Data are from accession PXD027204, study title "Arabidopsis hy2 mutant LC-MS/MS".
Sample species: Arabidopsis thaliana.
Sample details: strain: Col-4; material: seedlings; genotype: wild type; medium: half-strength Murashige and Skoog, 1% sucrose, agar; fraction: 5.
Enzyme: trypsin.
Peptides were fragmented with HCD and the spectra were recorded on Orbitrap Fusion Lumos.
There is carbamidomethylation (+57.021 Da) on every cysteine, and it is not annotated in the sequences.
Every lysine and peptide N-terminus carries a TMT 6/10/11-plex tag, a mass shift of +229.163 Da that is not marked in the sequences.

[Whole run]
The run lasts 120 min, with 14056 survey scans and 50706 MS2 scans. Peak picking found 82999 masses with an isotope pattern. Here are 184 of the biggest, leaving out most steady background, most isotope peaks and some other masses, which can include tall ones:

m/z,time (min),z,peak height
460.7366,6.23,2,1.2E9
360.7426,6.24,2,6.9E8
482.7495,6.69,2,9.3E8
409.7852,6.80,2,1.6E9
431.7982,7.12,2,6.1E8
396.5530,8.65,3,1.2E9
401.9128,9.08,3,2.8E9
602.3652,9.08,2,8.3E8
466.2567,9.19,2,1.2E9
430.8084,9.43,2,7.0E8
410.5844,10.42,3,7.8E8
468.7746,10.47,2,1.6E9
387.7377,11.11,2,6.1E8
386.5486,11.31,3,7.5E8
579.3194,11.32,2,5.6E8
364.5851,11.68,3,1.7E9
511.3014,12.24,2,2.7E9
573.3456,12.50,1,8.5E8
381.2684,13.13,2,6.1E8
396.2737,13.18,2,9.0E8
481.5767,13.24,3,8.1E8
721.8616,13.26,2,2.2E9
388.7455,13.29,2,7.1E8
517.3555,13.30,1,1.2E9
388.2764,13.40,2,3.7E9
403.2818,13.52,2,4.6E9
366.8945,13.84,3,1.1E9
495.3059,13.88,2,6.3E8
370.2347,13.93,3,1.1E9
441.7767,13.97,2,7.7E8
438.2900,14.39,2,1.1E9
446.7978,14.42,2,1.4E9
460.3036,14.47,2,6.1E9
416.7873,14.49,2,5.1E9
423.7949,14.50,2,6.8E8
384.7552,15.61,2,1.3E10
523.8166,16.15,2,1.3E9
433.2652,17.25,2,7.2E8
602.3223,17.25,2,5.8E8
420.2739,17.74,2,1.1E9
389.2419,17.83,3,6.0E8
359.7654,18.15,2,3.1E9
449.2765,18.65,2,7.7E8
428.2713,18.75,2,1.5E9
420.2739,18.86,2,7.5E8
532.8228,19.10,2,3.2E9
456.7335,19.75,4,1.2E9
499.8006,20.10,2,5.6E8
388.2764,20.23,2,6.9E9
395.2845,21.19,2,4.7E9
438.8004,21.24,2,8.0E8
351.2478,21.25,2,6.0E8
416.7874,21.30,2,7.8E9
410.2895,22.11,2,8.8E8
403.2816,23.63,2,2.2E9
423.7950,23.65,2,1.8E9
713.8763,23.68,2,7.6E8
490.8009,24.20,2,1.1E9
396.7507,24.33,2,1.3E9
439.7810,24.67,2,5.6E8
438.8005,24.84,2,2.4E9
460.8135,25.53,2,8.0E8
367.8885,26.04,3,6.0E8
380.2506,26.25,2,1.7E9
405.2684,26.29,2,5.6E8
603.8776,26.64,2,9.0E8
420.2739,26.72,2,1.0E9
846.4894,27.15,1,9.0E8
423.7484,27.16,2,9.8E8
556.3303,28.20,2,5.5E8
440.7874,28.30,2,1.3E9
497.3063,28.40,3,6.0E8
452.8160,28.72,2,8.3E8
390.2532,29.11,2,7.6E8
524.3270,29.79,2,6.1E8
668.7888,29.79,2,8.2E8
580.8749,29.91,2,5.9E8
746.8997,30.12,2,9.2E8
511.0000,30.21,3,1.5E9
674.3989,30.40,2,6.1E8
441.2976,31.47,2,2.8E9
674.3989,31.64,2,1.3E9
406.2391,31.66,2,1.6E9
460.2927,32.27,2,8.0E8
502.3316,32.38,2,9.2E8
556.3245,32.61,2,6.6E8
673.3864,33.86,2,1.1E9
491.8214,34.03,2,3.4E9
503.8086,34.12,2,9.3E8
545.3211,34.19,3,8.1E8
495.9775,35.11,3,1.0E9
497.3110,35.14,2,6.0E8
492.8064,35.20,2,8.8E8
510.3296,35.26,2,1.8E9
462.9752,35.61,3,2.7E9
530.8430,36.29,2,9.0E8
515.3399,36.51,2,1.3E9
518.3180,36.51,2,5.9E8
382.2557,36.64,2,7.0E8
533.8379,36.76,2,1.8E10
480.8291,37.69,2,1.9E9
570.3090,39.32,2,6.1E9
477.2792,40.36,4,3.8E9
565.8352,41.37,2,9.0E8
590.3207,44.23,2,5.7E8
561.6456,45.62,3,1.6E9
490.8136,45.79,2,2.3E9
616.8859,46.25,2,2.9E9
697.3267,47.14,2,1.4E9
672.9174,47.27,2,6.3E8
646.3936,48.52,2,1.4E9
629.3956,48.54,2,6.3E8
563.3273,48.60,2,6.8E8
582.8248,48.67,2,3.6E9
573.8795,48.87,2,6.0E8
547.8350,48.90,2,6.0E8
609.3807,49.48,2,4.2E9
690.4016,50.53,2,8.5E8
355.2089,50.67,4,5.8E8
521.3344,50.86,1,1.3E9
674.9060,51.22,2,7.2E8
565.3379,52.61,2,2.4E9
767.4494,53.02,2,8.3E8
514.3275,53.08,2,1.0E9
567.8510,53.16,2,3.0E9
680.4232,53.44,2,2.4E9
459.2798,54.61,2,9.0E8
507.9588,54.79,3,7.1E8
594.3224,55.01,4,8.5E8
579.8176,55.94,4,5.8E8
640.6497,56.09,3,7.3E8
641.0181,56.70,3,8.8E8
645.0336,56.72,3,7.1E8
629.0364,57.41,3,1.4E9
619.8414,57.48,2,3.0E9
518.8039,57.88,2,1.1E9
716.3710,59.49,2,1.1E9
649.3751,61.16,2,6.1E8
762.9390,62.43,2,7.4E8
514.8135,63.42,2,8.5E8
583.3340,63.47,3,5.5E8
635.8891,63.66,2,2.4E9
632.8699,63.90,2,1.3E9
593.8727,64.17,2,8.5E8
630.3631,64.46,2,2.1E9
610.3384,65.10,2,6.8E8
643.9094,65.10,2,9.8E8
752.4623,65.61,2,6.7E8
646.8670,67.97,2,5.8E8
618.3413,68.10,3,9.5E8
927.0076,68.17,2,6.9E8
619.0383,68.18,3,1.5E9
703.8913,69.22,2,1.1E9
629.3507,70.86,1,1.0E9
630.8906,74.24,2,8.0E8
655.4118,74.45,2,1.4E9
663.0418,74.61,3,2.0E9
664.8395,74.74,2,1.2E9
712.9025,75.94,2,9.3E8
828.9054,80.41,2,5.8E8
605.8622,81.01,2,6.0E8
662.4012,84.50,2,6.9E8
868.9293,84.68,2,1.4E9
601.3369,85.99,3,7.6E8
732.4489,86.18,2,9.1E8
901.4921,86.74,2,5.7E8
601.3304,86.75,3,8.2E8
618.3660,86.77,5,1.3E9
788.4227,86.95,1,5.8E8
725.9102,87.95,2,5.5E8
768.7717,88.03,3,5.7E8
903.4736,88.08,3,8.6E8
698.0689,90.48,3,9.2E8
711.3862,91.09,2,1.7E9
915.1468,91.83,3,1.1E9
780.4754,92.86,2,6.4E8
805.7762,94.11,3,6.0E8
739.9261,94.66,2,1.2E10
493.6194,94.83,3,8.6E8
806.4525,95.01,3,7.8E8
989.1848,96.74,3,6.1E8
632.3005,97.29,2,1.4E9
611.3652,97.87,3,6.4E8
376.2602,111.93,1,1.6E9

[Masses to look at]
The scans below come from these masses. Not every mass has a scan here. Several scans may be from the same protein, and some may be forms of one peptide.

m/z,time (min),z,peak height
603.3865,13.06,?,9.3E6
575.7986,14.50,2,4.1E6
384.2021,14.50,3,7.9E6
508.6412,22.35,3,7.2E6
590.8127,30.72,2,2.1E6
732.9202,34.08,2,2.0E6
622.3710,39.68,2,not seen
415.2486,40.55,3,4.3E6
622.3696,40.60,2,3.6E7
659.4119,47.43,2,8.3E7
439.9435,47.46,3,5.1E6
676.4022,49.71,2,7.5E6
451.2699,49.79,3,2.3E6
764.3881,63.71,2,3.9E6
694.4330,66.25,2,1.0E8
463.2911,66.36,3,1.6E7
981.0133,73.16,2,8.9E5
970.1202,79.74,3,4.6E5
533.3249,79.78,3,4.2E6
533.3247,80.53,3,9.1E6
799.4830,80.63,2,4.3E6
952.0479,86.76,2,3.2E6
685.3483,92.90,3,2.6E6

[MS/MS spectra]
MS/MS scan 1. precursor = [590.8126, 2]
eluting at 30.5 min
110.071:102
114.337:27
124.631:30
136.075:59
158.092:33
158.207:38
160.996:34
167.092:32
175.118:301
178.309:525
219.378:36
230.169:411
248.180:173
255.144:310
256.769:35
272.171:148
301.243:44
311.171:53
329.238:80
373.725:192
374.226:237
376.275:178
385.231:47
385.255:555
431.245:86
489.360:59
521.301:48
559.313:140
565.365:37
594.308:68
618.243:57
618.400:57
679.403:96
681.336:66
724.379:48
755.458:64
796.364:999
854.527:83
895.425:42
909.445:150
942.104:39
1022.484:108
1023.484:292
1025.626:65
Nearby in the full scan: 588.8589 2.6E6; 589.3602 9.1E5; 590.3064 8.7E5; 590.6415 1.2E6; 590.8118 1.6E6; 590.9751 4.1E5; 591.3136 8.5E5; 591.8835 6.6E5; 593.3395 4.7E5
Proposed peptide: GSGYSDLPR, probability 0.99
Protein: At2g44720/F16B22.21 (At2g44710, Q8RWQ1)
Peak annotations: 136.075 (immonium Y), 158.092 (y1-NH3), 175.118 (y1), 230.169 (whole tag), 255.144 (y2-NH3), 272.171 (y2), 374.226 (b2), 385.255 (y3), 431.245 (b3), 594.308 (b4), 681.336 (b5), 796.364 (b6), 909.445 (b7)

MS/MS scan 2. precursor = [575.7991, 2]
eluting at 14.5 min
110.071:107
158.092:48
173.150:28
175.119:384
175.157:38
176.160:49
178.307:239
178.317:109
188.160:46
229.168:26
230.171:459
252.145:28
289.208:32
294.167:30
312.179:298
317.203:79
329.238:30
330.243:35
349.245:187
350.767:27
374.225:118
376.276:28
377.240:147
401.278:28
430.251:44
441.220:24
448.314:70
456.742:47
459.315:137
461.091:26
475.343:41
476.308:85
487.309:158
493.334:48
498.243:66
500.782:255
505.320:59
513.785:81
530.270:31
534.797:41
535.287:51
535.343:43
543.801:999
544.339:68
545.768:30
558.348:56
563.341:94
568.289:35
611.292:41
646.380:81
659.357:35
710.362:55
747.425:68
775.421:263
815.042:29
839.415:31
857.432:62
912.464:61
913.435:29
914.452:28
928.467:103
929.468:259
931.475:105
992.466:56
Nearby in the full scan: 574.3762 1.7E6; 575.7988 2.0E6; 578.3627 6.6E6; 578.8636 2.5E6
Proposed peptide: FVSM(ox)EHR, probability 0.99
Protein: Probable 2-oxoacid dependent dioxygenase (GSL-OH, Q9SKK4)
Peak annotations: 110.071 (immonium H), 158.092 (y1-NH3), 175.119 (y1), 230.171 (whole tag), 294.167 (y2-H2O), 312.179 (y2), 349.245 (a1), 377.240 (b1), 441.220 (y3), 448.314 (a2), 476.308 (b2), 535.343 (a3), 543.801 (precursor-CH4SO++), 563.341 (b3), 611.292 (y5-CH4SO), 646.380 (b4-CH4SO), 710.362 (y6-CH4SO), 775.421 (b5-CH4SO), 839.415 (b5)

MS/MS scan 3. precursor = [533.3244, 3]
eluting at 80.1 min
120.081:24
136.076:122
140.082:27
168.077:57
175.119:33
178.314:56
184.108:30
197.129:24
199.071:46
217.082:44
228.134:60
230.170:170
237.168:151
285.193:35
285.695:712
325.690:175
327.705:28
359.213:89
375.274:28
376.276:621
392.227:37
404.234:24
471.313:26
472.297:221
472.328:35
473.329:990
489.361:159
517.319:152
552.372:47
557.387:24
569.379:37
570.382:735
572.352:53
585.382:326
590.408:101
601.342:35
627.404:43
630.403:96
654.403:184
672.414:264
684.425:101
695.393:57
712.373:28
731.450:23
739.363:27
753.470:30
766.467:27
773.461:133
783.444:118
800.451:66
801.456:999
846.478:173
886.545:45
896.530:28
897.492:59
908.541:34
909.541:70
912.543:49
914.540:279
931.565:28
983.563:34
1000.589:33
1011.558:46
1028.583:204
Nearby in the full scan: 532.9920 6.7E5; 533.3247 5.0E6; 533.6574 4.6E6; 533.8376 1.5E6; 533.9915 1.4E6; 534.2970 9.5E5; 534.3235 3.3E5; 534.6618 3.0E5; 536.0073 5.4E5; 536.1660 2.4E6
Proposed peptide: ELLSELNPPK, probability 0.99
Protein: Probable 2-oxoacid dependent dioxygenase (GSL-OH, Q9SKK4)
Peak annotations: 199.071 (internal SE-H2O), 217.082 (internal SE), 228.134 (internal LN), 230.170 (whole tag), 237.168 (y2++), 285.695 (y3++), 359.213 (b1), 376.276 (y1), 472.297 (b2), 473.329 (y2), 552.372 (y3-H2O), 557.387 (a3), 570.382 (y3), 585.382 (b3), 654.403 (b4-H2O), 672.414 (b4), 684.425 (y4), 773.461 (a5), 783.444 (b5-H2O), 801.456 (b5), 886.545 (a6), 896.530 (b6-H2O), 908.541 (y6-H2O), 914.540 (b6), 1000.589 (a7), 1011.558 (b7-NH3), 1028.583 (b7)

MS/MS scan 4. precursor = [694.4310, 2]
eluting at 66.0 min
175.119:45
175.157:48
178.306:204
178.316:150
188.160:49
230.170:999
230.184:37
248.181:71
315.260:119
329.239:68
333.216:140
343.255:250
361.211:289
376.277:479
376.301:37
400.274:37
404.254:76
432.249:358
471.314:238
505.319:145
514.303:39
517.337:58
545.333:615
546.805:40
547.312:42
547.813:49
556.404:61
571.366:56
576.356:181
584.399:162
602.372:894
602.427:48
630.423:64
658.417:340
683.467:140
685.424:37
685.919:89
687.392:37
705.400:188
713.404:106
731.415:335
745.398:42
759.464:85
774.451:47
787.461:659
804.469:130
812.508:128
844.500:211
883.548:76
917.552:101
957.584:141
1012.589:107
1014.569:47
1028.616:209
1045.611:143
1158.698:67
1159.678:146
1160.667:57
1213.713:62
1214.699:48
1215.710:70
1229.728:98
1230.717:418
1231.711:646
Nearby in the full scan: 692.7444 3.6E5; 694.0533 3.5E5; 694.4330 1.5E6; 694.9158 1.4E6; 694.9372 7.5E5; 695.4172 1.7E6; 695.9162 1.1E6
Proposed peptide: LQLVEAEK, probability 0.99
Protein: V-type proton ATPase subunit E1 (VHA-E1, Q39258) (or a close relative)
Peak annotations: 230.170 (whole tag), 315.260 (a1), 343.255 (b1), 376.277 (y1), 471.314 (b2), 505.319 (y2), 514.303 (y7-H2O++), 556.404 (a3), 576.356 (y3), 584.399 (b3), 683.467 (b4), 685.424 (precursor-H2O++), 685.919 (precursor-NH3++), 687.392 (y4-H2O), 705.400 (y4), 804.469 (y5), 812.508 (b5), 883.548 (b6), 917.552 (y6), 1012.589 (b7), 1045.611 (y7)
Another precursor seems to contribute: MALIEPEK (2+), giving 432.249 (b2), 545.333 (b3), 602.372 (y3), 658.417 (b4), 731.415 (y4), 787.461 (b5), 844.500 (y5), 957.584 (y6), 1028.616 (y7)

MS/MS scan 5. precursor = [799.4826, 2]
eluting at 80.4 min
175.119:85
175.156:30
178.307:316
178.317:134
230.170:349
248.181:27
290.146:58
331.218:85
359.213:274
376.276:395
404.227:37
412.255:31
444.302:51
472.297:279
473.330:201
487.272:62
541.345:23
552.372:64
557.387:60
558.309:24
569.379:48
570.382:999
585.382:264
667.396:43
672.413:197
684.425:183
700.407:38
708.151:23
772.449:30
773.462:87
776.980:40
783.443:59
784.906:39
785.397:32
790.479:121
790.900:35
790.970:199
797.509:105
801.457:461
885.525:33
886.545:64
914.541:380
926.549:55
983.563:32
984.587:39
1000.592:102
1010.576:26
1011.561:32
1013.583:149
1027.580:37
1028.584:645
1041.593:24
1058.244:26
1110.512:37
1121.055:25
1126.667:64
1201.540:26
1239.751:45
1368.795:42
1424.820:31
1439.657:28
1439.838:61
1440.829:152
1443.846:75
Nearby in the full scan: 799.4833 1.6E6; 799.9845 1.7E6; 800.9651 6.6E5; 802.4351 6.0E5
Same neutral mass as scan 3, in a different charge state and at about the same time. Shared peaks include that scan's b4, b5, b6, b7, y1, y2, y3 and y4.
Proposed peptide: ELLSELNPPK, probability 0.99
Protein: Probable 2-oxoacid dependent dioxygenase (GSL-OH, Q9SKK4)
Peak annotations: 230.170 (whole tag), 331.218 (a1), 359.213 (b1), 376.276 (y1), 444.302 (a2), 472.297 (b2), 473.330 (y2), 552.372 (y3-H2O), 557.387 (a3), 570.382 (y3), 585.382 (b3), 667.396 (y4-NH3), 672.413 (b4), 684.425 (y4), 773.462 (a5), 783.443 (b5-H2O), 790.479 (precursor-H2O++), 790.970 (precursor-NH3++), 797.509 (y5), 801.457 (b5), 886.545 (a6), 914.541 (b6), 926.549 (y6), 1000.592 (a7), 1010.576 (b7-H2O), 1011.561 (b7-NH3), 1013.583 (y7), 1028.584 (b7), 1126.667 (y8), 1239.751 (y9)

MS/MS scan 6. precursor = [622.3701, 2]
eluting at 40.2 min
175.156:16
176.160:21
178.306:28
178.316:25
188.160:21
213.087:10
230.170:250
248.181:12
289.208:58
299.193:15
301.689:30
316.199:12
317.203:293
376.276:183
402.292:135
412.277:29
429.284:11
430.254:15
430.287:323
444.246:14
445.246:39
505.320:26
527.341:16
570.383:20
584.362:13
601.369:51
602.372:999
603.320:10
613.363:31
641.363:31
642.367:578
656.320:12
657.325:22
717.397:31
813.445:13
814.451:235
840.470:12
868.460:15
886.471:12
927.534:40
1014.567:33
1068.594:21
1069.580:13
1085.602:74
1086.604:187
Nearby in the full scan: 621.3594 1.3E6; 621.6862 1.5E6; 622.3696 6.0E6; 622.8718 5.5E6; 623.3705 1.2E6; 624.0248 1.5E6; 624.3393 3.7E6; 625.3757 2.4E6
Proposed peptide: SLPDPEK, probability 0.99
Protein: Glutathione S-transferase U19 (GSTU19, Q9ZRW8)
Peak annotations: 213.087 (internal PD), 230.170 (whole tag), 289.208 (a1), 317.203 (b1), 376.276 (y1), 402.292 (a2), 412.277 (b2-H2O), 430.287 (b2), 505.320 (y2), 527.341 (b3), 584.362 (y3-H2O), 602.372 (y3), 613.363 (precursor-H2O++), 642.367 (b4), 717.397 (y4), 814.451 (y5), 840.470 (a6), 868.460 (b6), 927.534 (y6)

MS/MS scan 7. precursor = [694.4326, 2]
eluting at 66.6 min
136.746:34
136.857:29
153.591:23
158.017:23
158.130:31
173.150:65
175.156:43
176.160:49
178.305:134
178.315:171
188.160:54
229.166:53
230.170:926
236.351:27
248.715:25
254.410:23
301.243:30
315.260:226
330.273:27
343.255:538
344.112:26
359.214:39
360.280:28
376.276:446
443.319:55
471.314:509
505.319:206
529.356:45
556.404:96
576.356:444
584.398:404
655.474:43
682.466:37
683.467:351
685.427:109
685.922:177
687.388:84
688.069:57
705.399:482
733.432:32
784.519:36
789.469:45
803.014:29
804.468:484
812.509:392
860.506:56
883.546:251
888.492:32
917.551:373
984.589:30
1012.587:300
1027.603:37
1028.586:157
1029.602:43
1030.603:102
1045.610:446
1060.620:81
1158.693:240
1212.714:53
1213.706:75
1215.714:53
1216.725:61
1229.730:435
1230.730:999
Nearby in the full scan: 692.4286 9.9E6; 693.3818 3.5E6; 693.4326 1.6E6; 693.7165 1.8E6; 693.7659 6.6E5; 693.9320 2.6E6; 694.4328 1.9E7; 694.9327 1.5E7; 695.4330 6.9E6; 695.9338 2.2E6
Same precursor as scan 4. Shared peaks include that scan's b7, y1, y2, y3, y4, y5, y6 and y7.
Proposed peptide: LQLVEAEK, probability 0.99
Protein: V-type proton ATPase subunit E1 (VHA-E1, Q39258) (or a close relative)
Peak annotations: 230.170 (whole tag), 315.260 (a1), 343.255 (b1), 376.276 (y1), 443.319 (a2), 471.314 (b2), 505.319 (y2), 556.404 (a3), 576.356 (y3), 584.398 (b3), 655.474 (a4), 683.467 (b4), 685.427 (precursor-H2O++), 685.922 (precursor-NH3++), 687.388 (y4-H2O), 705.399 (y4), 784.519 (a5), 804.468 (y5), 812.509 (b5), 883.546 (b6), 917.551 (y6), 984.589 (a7), 1012.587 (b7), 1027.603 (y7-H2O), 1028.586 (y7-NH3), 1045.610 (y7)
Another precursor seems to contribute: VSLAGLQDK (2+), giving 529.356 (b3), 789.469 (y5), 860.506 (y6), 1060.620 (y8)

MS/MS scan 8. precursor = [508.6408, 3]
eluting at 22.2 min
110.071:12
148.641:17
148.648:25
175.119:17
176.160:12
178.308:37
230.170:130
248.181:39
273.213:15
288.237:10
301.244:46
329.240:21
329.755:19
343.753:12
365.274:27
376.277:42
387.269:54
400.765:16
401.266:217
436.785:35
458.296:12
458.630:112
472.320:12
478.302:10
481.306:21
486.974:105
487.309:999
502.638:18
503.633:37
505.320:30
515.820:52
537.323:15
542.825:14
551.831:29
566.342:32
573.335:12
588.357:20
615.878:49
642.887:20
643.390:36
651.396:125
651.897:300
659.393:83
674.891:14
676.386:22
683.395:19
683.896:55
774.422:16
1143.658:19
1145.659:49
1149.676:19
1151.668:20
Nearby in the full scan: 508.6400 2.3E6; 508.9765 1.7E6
Proposed peptide: VKDAM(ox)EK, probability 0.75
Protein: Probable 2-oxoacid dependent dioxygenase (GSL-OH, Q9SKK4), if the peptide is right
Peak annotations: 230.170 (whole tag), 301.244 (a1), 329.240 (b1), 343.753 (b2++), 376.277 (y1), 401.266 (b3++), 436.785 (b4++), 487.309 (y2-H2O), 502.638 (precursor-H2O+++), 505.320 (y2), 588.357 (y3-CH4SO), 659.393 (y4-CH4SO), 774.422 (y5-CH4SO)

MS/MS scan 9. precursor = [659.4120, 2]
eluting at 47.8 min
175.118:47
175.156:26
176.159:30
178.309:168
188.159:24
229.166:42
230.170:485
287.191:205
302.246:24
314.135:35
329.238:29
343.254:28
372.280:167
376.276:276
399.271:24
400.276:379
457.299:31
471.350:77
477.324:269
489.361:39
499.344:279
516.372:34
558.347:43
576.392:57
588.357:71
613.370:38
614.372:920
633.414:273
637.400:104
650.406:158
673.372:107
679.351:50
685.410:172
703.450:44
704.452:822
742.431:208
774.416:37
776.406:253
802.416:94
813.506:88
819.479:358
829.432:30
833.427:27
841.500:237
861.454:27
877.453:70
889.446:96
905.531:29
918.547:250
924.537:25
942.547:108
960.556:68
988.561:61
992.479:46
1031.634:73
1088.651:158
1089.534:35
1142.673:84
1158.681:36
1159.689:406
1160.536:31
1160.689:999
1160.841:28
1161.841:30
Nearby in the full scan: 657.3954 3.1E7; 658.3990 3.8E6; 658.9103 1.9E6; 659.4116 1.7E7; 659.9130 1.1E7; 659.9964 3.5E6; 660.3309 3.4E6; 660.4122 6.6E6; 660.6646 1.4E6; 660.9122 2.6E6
Proposed peptide: GLVDAGVTK, probability 0.99
Protein: Probable 2-oxoacid dependent dioxygenase (GSL-OH, Q9SKK4)
Peak annotations: 230.170 (whole tag), 287.191 (b1), 372.280 (a2), 376.276 (y1), 400.276 (b2), 471.350 (a3), 477.324 (y2), 499.344 (b3), 576.392 (y3), 614.372 (b4), 633.414 (y4), 650.406 (precursor-H2O++), 685.410 (b5), 704.452 (y5), 742.431 (b6), 813.506 (a7), 819.479 (y6), 841.500 (b7), 918.547 (y7), 924.537 (b8-H2O), 942.547 (b8), 1031.634 (y8)

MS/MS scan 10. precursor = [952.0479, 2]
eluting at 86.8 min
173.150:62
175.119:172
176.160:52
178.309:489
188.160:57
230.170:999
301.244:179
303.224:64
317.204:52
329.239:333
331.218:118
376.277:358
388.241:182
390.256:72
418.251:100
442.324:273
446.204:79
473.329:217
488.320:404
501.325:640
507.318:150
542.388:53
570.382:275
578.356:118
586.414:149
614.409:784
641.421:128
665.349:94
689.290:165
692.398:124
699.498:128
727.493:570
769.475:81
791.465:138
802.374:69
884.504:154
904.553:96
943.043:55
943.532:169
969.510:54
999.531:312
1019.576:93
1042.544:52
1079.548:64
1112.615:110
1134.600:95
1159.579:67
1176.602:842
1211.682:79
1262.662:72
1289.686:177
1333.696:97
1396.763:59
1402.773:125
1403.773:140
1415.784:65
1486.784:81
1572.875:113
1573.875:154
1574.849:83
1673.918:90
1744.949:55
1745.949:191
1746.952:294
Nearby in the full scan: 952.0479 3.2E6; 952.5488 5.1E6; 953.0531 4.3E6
Proposed peptide: VLQAQDDIVNAMK, probability 0.90
Protein: V-type proton ATPase subunit E1 (VHA-E1, Q39258) (or a close relative)
Peak annotations: 230.170 (whole tag), 301.244 (a1), 329.239 (b1), 376.277 (y1), 442.324 (b2), 507.318 (y2), 542.388 (a3), 570.382 (b3), 578.356 (y3), 641.421 (b4), 692.398 (y4), 769.475 (b5), 791.465 (y5), 884.504 (b6), 904.553 (y6), 943.043 (precursor-H2O++), 943.532 (precursor-NH3++), 999.531 (b7), 1019.576 (y7), 1112.615 (b8), 1134.600 (y8), 1211.682 (b9), 1262.662 (y9), 1333.696 (y10), 1396.763 (b11), 1574.849 (y12)

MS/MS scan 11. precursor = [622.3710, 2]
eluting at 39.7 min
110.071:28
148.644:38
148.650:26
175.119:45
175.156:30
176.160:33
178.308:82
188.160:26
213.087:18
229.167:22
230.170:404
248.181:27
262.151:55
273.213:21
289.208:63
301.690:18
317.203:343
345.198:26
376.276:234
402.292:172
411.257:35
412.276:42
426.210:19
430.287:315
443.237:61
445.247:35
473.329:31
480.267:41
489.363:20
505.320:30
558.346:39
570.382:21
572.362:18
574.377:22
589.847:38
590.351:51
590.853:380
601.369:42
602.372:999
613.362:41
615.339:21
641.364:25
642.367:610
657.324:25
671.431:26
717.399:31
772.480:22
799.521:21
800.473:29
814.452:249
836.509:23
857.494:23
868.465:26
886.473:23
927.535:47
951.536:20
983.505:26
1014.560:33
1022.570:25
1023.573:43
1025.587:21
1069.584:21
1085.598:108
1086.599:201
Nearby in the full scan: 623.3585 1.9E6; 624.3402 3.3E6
The same precursor as scan 6. The peaks in common include that scan's b4, b6, y1, y2, y3, y4, y5 and y6.
Proposed peptide: SLPDPEK, probability 0.99
Protein: Glutathione S-transferase U19 (GSTU19, Q9ZRW8)
Peak annotations: 213.087 (internal PD), 230.170 (whole tag), 289.208 (a1), 317.203 (b1), 376.276 (y1), 402.292 (a2), 412.276 (b2-H2O), 430.287 (b2), 505.320 (y2), 602.372 (y3), 613.362 (precursor-H2O++), 642.367 (b4), 717.399 (y4), 814.452 (y5), 868.465 (b6), 927.535 (y6)

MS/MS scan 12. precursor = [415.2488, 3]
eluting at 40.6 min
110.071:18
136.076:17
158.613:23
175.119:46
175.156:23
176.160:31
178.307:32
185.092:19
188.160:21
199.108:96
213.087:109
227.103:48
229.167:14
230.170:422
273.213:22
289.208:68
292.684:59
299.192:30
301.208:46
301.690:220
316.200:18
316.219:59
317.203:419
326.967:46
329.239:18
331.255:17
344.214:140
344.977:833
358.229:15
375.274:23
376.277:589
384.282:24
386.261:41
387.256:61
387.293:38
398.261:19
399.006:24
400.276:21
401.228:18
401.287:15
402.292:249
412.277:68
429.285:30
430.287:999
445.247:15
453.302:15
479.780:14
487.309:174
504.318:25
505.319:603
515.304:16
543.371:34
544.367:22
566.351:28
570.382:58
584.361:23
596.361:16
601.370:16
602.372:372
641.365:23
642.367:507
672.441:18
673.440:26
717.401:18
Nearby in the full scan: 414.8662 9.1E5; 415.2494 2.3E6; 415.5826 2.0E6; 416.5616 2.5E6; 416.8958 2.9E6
The same neutral mass as scan 6, in a different charge state and at about the same time. The peaks in common include that scan's b1, b2, b4, y1, y2, y3 and y4.
Proposed peptide: SLPDPEK, probability 0.99
Protein: Glutathione S-transferase U19 (GSTU19, Q9ZRW8)
Peak annotations: 185.092 (internal PD-CO), 199.108 (internal PE-CO), 213.087 (internal PD), 227.103 (internal PE), 230.170 (whole tag), 289.208 (a1), 292.684 (y3-H2O++), 301.690 (y3++), 317.203 (b1), 376.277 (y1), 402.292 (a2), 412.277 (b2-H2O), 430.287 (b2), 487.309 (y2-H2O), 505.319 (y2), 584.361 (y3-H2O), 602.372 (y3), 642.367 (b4), 717.401 (y4)

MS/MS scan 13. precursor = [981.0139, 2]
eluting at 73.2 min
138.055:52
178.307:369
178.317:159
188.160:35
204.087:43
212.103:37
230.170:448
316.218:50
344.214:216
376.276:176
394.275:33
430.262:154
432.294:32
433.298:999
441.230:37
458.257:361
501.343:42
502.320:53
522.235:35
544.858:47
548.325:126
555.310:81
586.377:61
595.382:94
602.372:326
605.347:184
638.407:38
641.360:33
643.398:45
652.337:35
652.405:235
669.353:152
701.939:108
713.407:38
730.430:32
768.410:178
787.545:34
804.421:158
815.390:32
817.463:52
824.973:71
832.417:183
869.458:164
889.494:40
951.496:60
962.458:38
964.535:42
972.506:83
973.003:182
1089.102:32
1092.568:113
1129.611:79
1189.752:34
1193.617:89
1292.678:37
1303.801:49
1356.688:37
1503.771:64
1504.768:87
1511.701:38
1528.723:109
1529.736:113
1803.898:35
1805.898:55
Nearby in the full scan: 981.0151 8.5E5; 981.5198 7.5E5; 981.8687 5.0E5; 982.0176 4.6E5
Proposed peptide: NNPNYFLTYGN(deam)GK, probability 0.99
Protein: Glycosyltransferase-like KOBITO 1 (ELD1, Q9C9Z9)
Peak annotations: 212.103 (internal NP), 230.170 (whole tag), 316.218 (a1), 344.214 (b1), 376.276 (y1), 430.262 (a2), 433.298 (y2), 441.230 (b2-NH3), 458.257 (b2), 522.235 (internal PNYF), 548.325 (y3), 555.310 (b3), 605.347 (y4), 641.360 (a4), 669.353 (b4), 768.410 (y5), 804.421 (a5), 815.390 (b5-NH3), 832.417 (b5), 869.458 (y6), 962.458 (b6-NH3), 964.535 (y7-H2O), 972.506 (precursor-NH3++), 973.003 (precursor-NH3++ M+1), 1092.568 (b7), 1129.611 (y8), 1193.617 (b8), 1292.678 (y9), 1356.688 (b9), 1503.771 (y11), 1504.768 (y11 M+1), 1511.701 (b11-NH3), 1528.723 (b11), 1529.736 (b11 M+1)

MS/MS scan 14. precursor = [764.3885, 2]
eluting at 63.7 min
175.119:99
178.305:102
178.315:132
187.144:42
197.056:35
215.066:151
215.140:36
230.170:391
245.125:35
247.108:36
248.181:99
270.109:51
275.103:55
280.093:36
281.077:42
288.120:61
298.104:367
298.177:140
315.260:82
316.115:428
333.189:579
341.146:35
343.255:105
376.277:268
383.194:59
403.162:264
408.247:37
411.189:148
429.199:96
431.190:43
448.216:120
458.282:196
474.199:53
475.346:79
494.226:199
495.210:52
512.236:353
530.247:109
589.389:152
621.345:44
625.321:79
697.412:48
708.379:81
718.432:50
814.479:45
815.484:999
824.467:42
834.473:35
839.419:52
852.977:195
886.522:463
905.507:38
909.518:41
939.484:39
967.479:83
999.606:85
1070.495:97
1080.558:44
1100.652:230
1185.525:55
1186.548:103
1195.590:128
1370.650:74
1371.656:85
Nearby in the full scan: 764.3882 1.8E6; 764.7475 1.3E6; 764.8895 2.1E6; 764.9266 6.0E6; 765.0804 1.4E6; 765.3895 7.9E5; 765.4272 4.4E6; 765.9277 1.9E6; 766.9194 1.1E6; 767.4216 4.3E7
Proposed peptide: IDYSMQLN(deam)ASR, probability 0.99
Protein: V-type proton ATPase subunit E1 (VHA-E1, Q39258) (or a close relative)
Peak annotations: 175.119 (y1), 230.170 (whole tag), 245.125 (y2-NH3), 315.260 (a1), 333.189 (y3), 343.255 (b1), 431.190 (y4-NH3), 448.216 (y4), 458.282 (b2), 621.345 (b3), 708.379 (b4), 839.419 (b5), 939.484 (a6), 967.479 (b6), 1070.495 (y9), 1080.558 (b7), 1185.525 (y10), 1195.590 (b8)

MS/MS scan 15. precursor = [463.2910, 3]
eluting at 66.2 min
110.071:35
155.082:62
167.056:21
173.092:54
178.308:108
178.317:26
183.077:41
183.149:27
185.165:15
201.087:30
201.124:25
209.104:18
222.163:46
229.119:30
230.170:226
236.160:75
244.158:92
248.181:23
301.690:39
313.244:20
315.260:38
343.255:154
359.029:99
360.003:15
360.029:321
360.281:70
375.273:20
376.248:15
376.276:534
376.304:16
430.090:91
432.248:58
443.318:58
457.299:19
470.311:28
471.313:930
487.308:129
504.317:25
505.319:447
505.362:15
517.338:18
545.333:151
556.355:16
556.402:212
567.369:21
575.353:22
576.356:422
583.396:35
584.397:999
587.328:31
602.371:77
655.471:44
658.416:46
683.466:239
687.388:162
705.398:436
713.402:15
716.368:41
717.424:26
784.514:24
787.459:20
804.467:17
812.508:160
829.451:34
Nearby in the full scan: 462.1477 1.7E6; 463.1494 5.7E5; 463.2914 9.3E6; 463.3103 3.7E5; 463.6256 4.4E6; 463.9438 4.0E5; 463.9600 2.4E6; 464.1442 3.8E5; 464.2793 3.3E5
The same neutral mass as scan 7, in a different charge state and at about the same time. Recurring here: scan 7's b3, b4, b5, y1, y2, y3, y4 and y5.
Proposed peptide: LQLVEAEK, probability 0.99
Protein: V-type proton ATPase subunit E1 (VHA-E1, Q39258) (or a close relative)
Peak annotations: 173.092 (internal EA-CO), 183.077 (internal EA-H2O), 201.087 (internal EA), 201.124 (internal VE-CO), 229.119 (internal VE), 230.170 (whole tag), 244.158 (y2-H2O++), 315.260 (a1), 343.255 (b1), 376.276 (y1), 443.318 (a2), 471.313 (b2), 487.308 (y2-H2O), 505.319 (y2), 556.402 (a3), 567.369 (b3-NH3), 576.356 (y3), 584.397 (b3), 655.471 (a4), 683.466 (b4), 687.388 (y4-H2O), 705.398 (y4), 784.514 (a5), 804.467 (y5), 812.508 (b5)

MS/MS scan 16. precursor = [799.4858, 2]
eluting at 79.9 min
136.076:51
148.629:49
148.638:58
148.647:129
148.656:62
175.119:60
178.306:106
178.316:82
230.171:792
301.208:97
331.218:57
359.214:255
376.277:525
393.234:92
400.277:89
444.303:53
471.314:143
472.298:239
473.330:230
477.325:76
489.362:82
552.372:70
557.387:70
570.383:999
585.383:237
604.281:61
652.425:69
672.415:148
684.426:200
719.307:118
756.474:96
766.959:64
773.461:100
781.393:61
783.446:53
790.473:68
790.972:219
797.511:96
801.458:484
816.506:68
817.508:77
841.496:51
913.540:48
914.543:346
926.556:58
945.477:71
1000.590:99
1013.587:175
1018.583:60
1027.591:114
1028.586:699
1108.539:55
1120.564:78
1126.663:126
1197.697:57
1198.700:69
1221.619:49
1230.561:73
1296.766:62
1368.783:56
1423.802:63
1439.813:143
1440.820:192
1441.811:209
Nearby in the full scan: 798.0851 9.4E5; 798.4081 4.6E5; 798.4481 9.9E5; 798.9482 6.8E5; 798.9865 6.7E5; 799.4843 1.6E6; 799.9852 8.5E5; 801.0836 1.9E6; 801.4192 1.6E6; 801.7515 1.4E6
Same neutral mass as scan 3, in a different charge state and at about the same time. Shared peaks include that scan's b4, b5, b6, b7, y1, y2, y3 and y4.
Proposed peptide: ELLSELNPPK, probability 0.99
Protein: Probable 2-oxoacid dependent dioxygenase (GSL-OH, Q9SKK4)
Peak annotations: 230.171 (whole tag), 331.218 (a1), 359.214 (b1), 376.277 (y1), 444.303 (a2), 472.298 (b2), 473.330 (y2), 552.372 (y3-H2O), 557.387 (a3), 570.383 (y3), 585.383 (b3), 672.415 (b4), 684.426 (y4), 773.461 (a5), 783.446 (b5-H2O), 790.473 (precursor-H2O++), 790.972 (precursor-NH3++), 797.511 (y5), 801.458 (b5), 914.543 (b6), 926.556 (y6), 1000.590 (a7), 1013.587 (y7), 1028.586 (b7), 1126.663 (y8)

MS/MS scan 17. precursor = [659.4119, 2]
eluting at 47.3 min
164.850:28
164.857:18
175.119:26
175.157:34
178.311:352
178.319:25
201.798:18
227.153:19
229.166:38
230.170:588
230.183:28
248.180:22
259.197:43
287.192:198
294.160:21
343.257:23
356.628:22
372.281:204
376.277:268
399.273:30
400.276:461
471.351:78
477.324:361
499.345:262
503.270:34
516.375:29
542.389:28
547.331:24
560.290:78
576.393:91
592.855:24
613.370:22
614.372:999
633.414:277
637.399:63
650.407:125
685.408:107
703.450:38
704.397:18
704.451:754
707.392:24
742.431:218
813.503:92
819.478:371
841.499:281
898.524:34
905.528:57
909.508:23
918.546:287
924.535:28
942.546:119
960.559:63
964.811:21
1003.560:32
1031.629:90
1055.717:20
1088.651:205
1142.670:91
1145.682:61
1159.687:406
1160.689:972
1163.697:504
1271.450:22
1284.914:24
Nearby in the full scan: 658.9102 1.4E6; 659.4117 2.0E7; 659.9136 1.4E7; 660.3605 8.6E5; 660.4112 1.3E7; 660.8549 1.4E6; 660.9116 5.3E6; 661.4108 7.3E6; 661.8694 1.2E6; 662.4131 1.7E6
The same precursor as scan 9. The peaks in common include scan 9's y1, y2, y3, y4, y5, y6, y7 and y8.
Proposed peptide: GLVDAGVTK, probability 0.99
Protein: Probable 2-oxoacid dependent dioxygenase (GSL-OH, Q9SKK4)
Peak annotations: 230.170 (whole tag), 259.197 (a1), 287.192 (b1), 372.281 (a2), 376.277 (y1), 400.276 (b2), 471.351 (a3), 477.324 (y2), 499.345 (b3), 576.393 (y3), 614.372 (b4), 633.414 (y4), 650.407 (precursor-H2O++), 685.408 (b5), 704.451 (y5), 742.431 (b6), 813.503 (a7), 819.478 (y6), 841.499 (b7), 918.546 (y7), 924.535 (b8-H2O), 942.546 (b8), 1031.629 (y8)

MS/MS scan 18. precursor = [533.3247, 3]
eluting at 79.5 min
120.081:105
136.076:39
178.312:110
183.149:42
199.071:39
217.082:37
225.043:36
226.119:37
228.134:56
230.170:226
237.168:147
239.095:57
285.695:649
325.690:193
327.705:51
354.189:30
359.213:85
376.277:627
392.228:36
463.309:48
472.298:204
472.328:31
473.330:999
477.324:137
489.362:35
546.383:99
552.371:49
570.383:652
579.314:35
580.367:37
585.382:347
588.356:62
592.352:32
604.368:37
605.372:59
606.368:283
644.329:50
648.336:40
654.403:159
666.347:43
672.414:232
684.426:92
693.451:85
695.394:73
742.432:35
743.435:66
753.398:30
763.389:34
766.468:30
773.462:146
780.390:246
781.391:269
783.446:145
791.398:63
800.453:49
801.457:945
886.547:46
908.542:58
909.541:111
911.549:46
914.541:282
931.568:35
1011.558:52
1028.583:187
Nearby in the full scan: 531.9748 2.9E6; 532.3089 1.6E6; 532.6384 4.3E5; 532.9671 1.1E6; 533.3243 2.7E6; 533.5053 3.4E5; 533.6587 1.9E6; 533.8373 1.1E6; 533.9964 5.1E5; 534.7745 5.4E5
Same precursor as scan 3. Shared peaks include that scan's b6, b7, y1, y2, y2++, y3, y3++ and y4.
Proposed peptide: ELLSELNPPK, probability 0.99
Protein: Probable 2-oxoacid dependent dioxygenase (GSL-OH, Q9SKK4)
Peak annotations: 199.071 (internal SE-H2O), 217.082 (internal SE), 228.134 (internal LN), 230.170 (whole tag), 237.168 (y2++), 285.695 (y3++), 359.213 (b1), 376.277 (y1), 472.298 (b2), 473.330 (y2), 552.371 (y3-H2O), 570.383 (y3), 585.382 (b3), 654.403 (b4-H2O), 672.414 (b4), 684.426 (y4), 773.462 (a5), 783.446 (b5-H2O), 801.457 (b5), 886.547 (a6), 908.542 (y6-H2O), 914.541 (b6), 1011.558 (b7-NH3), 1028.583 (b7)

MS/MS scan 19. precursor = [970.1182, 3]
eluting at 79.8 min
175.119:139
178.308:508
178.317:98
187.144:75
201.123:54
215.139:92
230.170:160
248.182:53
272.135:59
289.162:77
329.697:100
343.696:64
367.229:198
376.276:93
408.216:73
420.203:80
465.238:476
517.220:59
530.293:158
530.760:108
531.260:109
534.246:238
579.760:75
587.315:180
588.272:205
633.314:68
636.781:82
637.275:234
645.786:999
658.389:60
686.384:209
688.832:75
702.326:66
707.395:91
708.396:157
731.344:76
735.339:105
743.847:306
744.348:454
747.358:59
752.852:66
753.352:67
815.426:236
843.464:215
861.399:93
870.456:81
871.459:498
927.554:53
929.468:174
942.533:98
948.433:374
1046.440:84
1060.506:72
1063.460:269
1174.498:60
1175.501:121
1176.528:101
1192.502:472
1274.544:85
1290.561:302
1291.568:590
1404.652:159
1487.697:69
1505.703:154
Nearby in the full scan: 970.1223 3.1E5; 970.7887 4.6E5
Proposed peptide: HYGVENMDDITLVEDSNNVNMNR, probability 0.99
Protein: At2g44720/F16B22.21 (At2g44710, Q8RWQ1)
Peak annotations: 175.119 (y1), 187.144 (internal IT-CO), 215.139 (internal IT), 230.170 (whole tag), 272.135 (y2-NH3), 289.162 (y2), 343.696 (b4++), 367.229 (b1), 408.216 (b5++), 420.203 (y3), 465.238 (b6++), 517.220 (y4-NH3), 530.293 (b2), 530.760 (b7++), 531.260 (b7++ M+1), 534.246 (y4), 579.760 (b8-NH3++), 587.315 (b3), 588.272 (b8++), 633.314 (y5), 636.781 (b9-H2O++), 637.275 (b9-NH3++), 645.786 (b9++), 658.389 (a4), 686.384 (b4), 702.326 (b10++), 743.847 (b11-H2O++), 744.348 (b11-H2O++ M+1), 747.358 (y6), 752.852 (b11++), 753.352 (y13++), 815.426 (b5), 861.399 (y7), 929.468 (b6), 948.433 (y8), 1046.440 (y9-NH3), 1060.506 (b7), 1063.460 (y9), 1174.498 (y10-H2O), 1192.502 (y10), 1274.544 (y11-NH3), 1290.561 (b9), 1291.568 (y11), 1404.652 (y12), 1505.703 (y13)

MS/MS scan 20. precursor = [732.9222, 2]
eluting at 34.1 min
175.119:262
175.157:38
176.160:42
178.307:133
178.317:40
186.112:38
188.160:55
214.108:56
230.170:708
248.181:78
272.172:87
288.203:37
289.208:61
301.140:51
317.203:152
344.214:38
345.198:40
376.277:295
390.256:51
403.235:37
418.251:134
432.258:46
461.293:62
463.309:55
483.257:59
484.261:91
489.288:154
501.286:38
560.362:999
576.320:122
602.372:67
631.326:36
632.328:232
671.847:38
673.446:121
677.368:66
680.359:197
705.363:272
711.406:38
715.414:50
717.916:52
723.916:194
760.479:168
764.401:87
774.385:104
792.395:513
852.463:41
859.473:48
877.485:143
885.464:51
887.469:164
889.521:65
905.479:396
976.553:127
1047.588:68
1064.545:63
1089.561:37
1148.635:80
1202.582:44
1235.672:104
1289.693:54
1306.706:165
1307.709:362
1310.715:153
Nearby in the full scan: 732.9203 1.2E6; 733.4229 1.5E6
Proposed peptide: STASESLPSK, probability 0.99
Protein: Glycosyltransferase-like KOBITO 1 (ELD1, Q9C9Z9)
Peak annotations: 230.170 (whole tag), 289.208 (a1), 317.203 (b1), 376.277 (y1), 390.256 (a2), 418.251 (b2), 461.293 (a3), 463.309 (y2), 489.288 (b3), 560.362 (y3), 576.320 (b4), 673.446 (y4), 677.368 (a5), 705.363 (b5), 723.916 (precursor-H2O++), 760.479 (y5), 764.401 (a6), 774.385 (b6-H2O), 792.395 (b6), 877.485 (a7), 887.469 (b7-H2O), 889.521 (y6), 905.479 (b7), 976.553 (y7), 1047.588 (y8), 1089.561 (b9), 1148.635 (y9)

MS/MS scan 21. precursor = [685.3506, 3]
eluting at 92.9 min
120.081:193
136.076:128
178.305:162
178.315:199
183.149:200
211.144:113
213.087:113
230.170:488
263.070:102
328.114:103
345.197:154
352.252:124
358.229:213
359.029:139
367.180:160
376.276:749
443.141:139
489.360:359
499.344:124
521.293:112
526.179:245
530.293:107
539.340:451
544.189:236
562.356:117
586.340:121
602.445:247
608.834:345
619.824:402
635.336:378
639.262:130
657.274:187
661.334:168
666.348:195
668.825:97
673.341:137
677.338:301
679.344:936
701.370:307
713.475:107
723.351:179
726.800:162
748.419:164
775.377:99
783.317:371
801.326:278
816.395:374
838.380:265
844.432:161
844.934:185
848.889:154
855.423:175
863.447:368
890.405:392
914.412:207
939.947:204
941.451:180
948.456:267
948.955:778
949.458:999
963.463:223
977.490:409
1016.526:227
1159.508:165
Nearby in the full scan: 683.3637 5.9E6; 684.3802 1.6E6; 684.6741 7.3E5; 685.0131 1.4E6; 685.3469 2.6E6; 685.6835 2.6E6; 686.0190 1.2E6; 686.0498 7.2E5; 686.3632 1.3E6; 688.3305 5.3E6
Proposed peptide: unknown

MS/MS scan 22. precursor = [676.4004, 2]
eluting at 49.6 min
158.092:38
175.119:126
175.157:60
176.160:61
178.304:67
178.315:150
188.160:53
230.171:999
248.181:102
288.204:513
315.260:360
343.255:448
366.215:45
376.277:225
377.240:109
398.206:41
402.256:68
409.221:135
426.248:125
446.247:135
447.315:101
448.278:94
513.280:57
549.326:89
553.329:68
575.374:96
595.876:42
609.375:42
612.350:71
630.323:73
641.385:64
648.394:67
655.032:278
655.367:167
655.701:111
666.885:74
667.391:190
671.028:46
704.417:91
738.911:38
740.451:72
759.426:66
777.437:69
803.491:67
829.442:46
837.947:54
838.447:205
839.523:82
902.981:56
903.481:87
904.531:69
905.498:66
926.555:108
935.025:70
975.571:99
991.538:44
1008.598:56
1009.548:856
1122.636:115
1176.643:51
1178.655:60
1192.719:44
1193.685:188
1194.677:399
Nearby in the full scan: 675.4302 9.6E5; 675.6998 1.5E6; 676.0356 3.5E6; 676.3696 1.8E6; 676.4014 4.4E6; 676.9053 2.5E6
Proposed peptide: FATVEQAK, probability 0.90
Protein: At2g44720/F16B22.21 (At2g44710, Q8RWQ1)
Peak annotations: 230.171 (whole tag), 376.277 (y1), 377.240 (b1), 447.315 (y2), 448.278 (b2), 549.326 (b3), 575.374 (y3), 648.394 (b4), 704.417 (y4), 759.426 (b5-H2O), 777.437 (b5), 803.491 (y5), 904.531 (y6), 905.498 (b6), 975.571 (y7)
Another precursor seems to contribute: LPSNVVSPPGR (2+), giving 175.119 (y1), 426.248 (y4), 513.280 (y5), 612.350 (y6), 641.385 (b4), 740.451 (b5), 839.523 (b6), 926.555 (b7), 1009.548 (y10)

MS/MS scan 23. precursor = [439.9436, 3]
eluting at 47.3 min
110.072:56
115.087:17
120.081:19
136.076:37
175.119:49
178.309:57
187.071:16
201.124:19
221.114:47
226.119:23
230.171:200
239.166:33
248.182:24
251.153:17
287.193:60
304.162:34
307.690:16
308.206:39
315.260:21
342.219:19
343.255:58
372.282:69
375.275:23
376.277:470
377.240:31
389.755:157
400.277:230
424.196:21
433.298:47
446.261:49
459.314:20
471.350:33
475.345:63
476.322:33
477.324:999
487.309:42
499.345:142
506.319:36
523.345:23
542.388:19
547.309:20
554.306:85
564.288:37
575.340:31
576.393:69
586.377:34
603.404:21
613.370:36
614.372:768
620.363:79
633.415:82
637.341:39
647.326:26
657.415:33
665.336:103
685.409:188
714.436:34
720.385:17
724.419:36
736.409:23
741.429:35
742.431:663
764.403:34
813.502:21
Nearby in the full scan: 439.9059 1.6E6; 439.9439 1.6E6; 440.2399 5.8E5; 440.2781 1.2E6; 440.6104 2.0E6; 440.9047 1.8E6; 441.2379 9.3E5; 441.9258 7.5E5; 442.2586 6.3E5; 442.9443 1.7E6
The same neutral mass as scan 17, at another charge and at about the same time. Recurring here: scan 17's b3, b4, b5, b6, y1, y2, y3 and y4.
Proposed peptide: GLVDAGVTK, probability 0.99
Protein: Probable 2-oxoacid dependent dioxygenase (GSL-OH, Q9SKK4)
Peak annotations: 187.071 (internal DA), 201.124 (internal VT), 230.171 (whole tag), 239.166 (y2++), 287.193 (b1), 308.206 (y4-H2O++), 372.282 (a2), 376.277 (y1), 400.277 (b2), 459.314 (y2-H2O), 471.350 (a3), 477.324 (y2), 499.345 (b3), 576.393 (y3), 586.377 (a4), 614.372 (b4), 633.415 (y4), 657.415 (a5), 685.409 (b5), 714.436 (a6), 724.419 (b6-H2O), 742.431 (b6)

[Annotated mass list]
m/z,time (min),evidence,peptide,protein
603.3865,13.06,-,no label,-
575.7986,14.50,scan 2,FVSM(ox)EHR,GSL-OH
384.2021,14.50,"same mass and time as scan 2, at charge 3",FVSM(ox)EHR,GSL-OH
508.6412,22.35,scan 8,VKDAM(ox)EK (uncertain),"GSL-OH, if the peptide is right"
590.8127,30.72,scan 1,GSGYSDLPR,At2g44720/F16B22.21 (Q8RWQ1)
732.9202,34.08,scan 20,STASESLPSK,ELD1
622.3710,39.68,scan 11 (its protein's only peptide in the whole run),SLPDPEK,GSTU19 (rests on one peptide)
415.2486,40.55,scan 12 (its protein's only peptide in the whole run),SLPDPEK,GSTU19 (rests on one peptide)
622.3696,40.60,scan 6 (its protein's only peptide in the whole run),SLPDPEK,GSTU19 (rests on one peptide)
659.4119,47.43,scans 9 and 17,GLVDAGVTK,GSL-OH
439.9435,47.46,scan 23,GLVDAGVTK,GSL-OH
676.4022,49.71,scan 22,FATVEQAK,At2g44720/F16B22.21 (Q8RWQ1)
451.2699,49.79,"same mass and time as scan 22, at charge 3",FATVEQAK,At2g44720/F16B22.21 (Q8RWQ1)
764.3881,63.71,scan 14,IDYSMQLN(deam)ASR,VHA-E1 (or a close relative)
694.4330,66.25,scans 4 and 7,LQLVEAEK,VHA-E1 (or a close relative)
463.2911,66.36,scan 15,LQLVEAEK,VHA-E1 (or a close relative)
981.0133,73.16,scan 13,NNPNYFLTYGN(deam)GK,ELD1
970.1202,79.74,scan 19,HYGVENMDDITLVEDSNNVNMNR,At2g44720/F16B22.21 (Q8RWQ1)
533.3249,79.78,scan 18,ELLSELNPPK,GSL-OH
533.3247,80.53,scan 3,ELLSELNPPK,GSL-OH
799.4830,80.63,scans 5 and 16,ELLSELNPPK,GSL-OH
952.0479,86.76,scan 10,VLQAQDDIVNAMK,VHA-E1 (or a close relative)
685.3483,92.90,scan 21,no label,-

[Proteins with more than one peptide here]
- Scans 1, 19 and 22: 3 peptides of At2g44720/F16B22.21 (At2g44710, Q8RWQ1). These scans cover residues 262-269, 316-338 and 632-640 of its 809 residues.
- Scans 2, 3, 5, 9, 16, 17, 18 and 23: 3 peptides of Probable 2-oxoacid dependent dioxygenase (GSL-OH, Q9SKK4). These scans cover residues 23-31, 282-288 and 322-331 of its 359 residues. Scan 8 may belong here too.
- Scans 4, 7, 10, 14 and 15: 3 peptides of V-type proton ATPase subunit E1 (VHA-E1, Q39258). These scans cover residues 41-48, 68-78 and 81-93 of its 230 residues. Each could also come from a close relative.
- Scans 13 and 20: 2 peptides of Glycosyltransferase-like KOBITO 1 (ELD1, Q9C9Z9). These scans cover residues 319-331 and 488-497 of its 533 residues.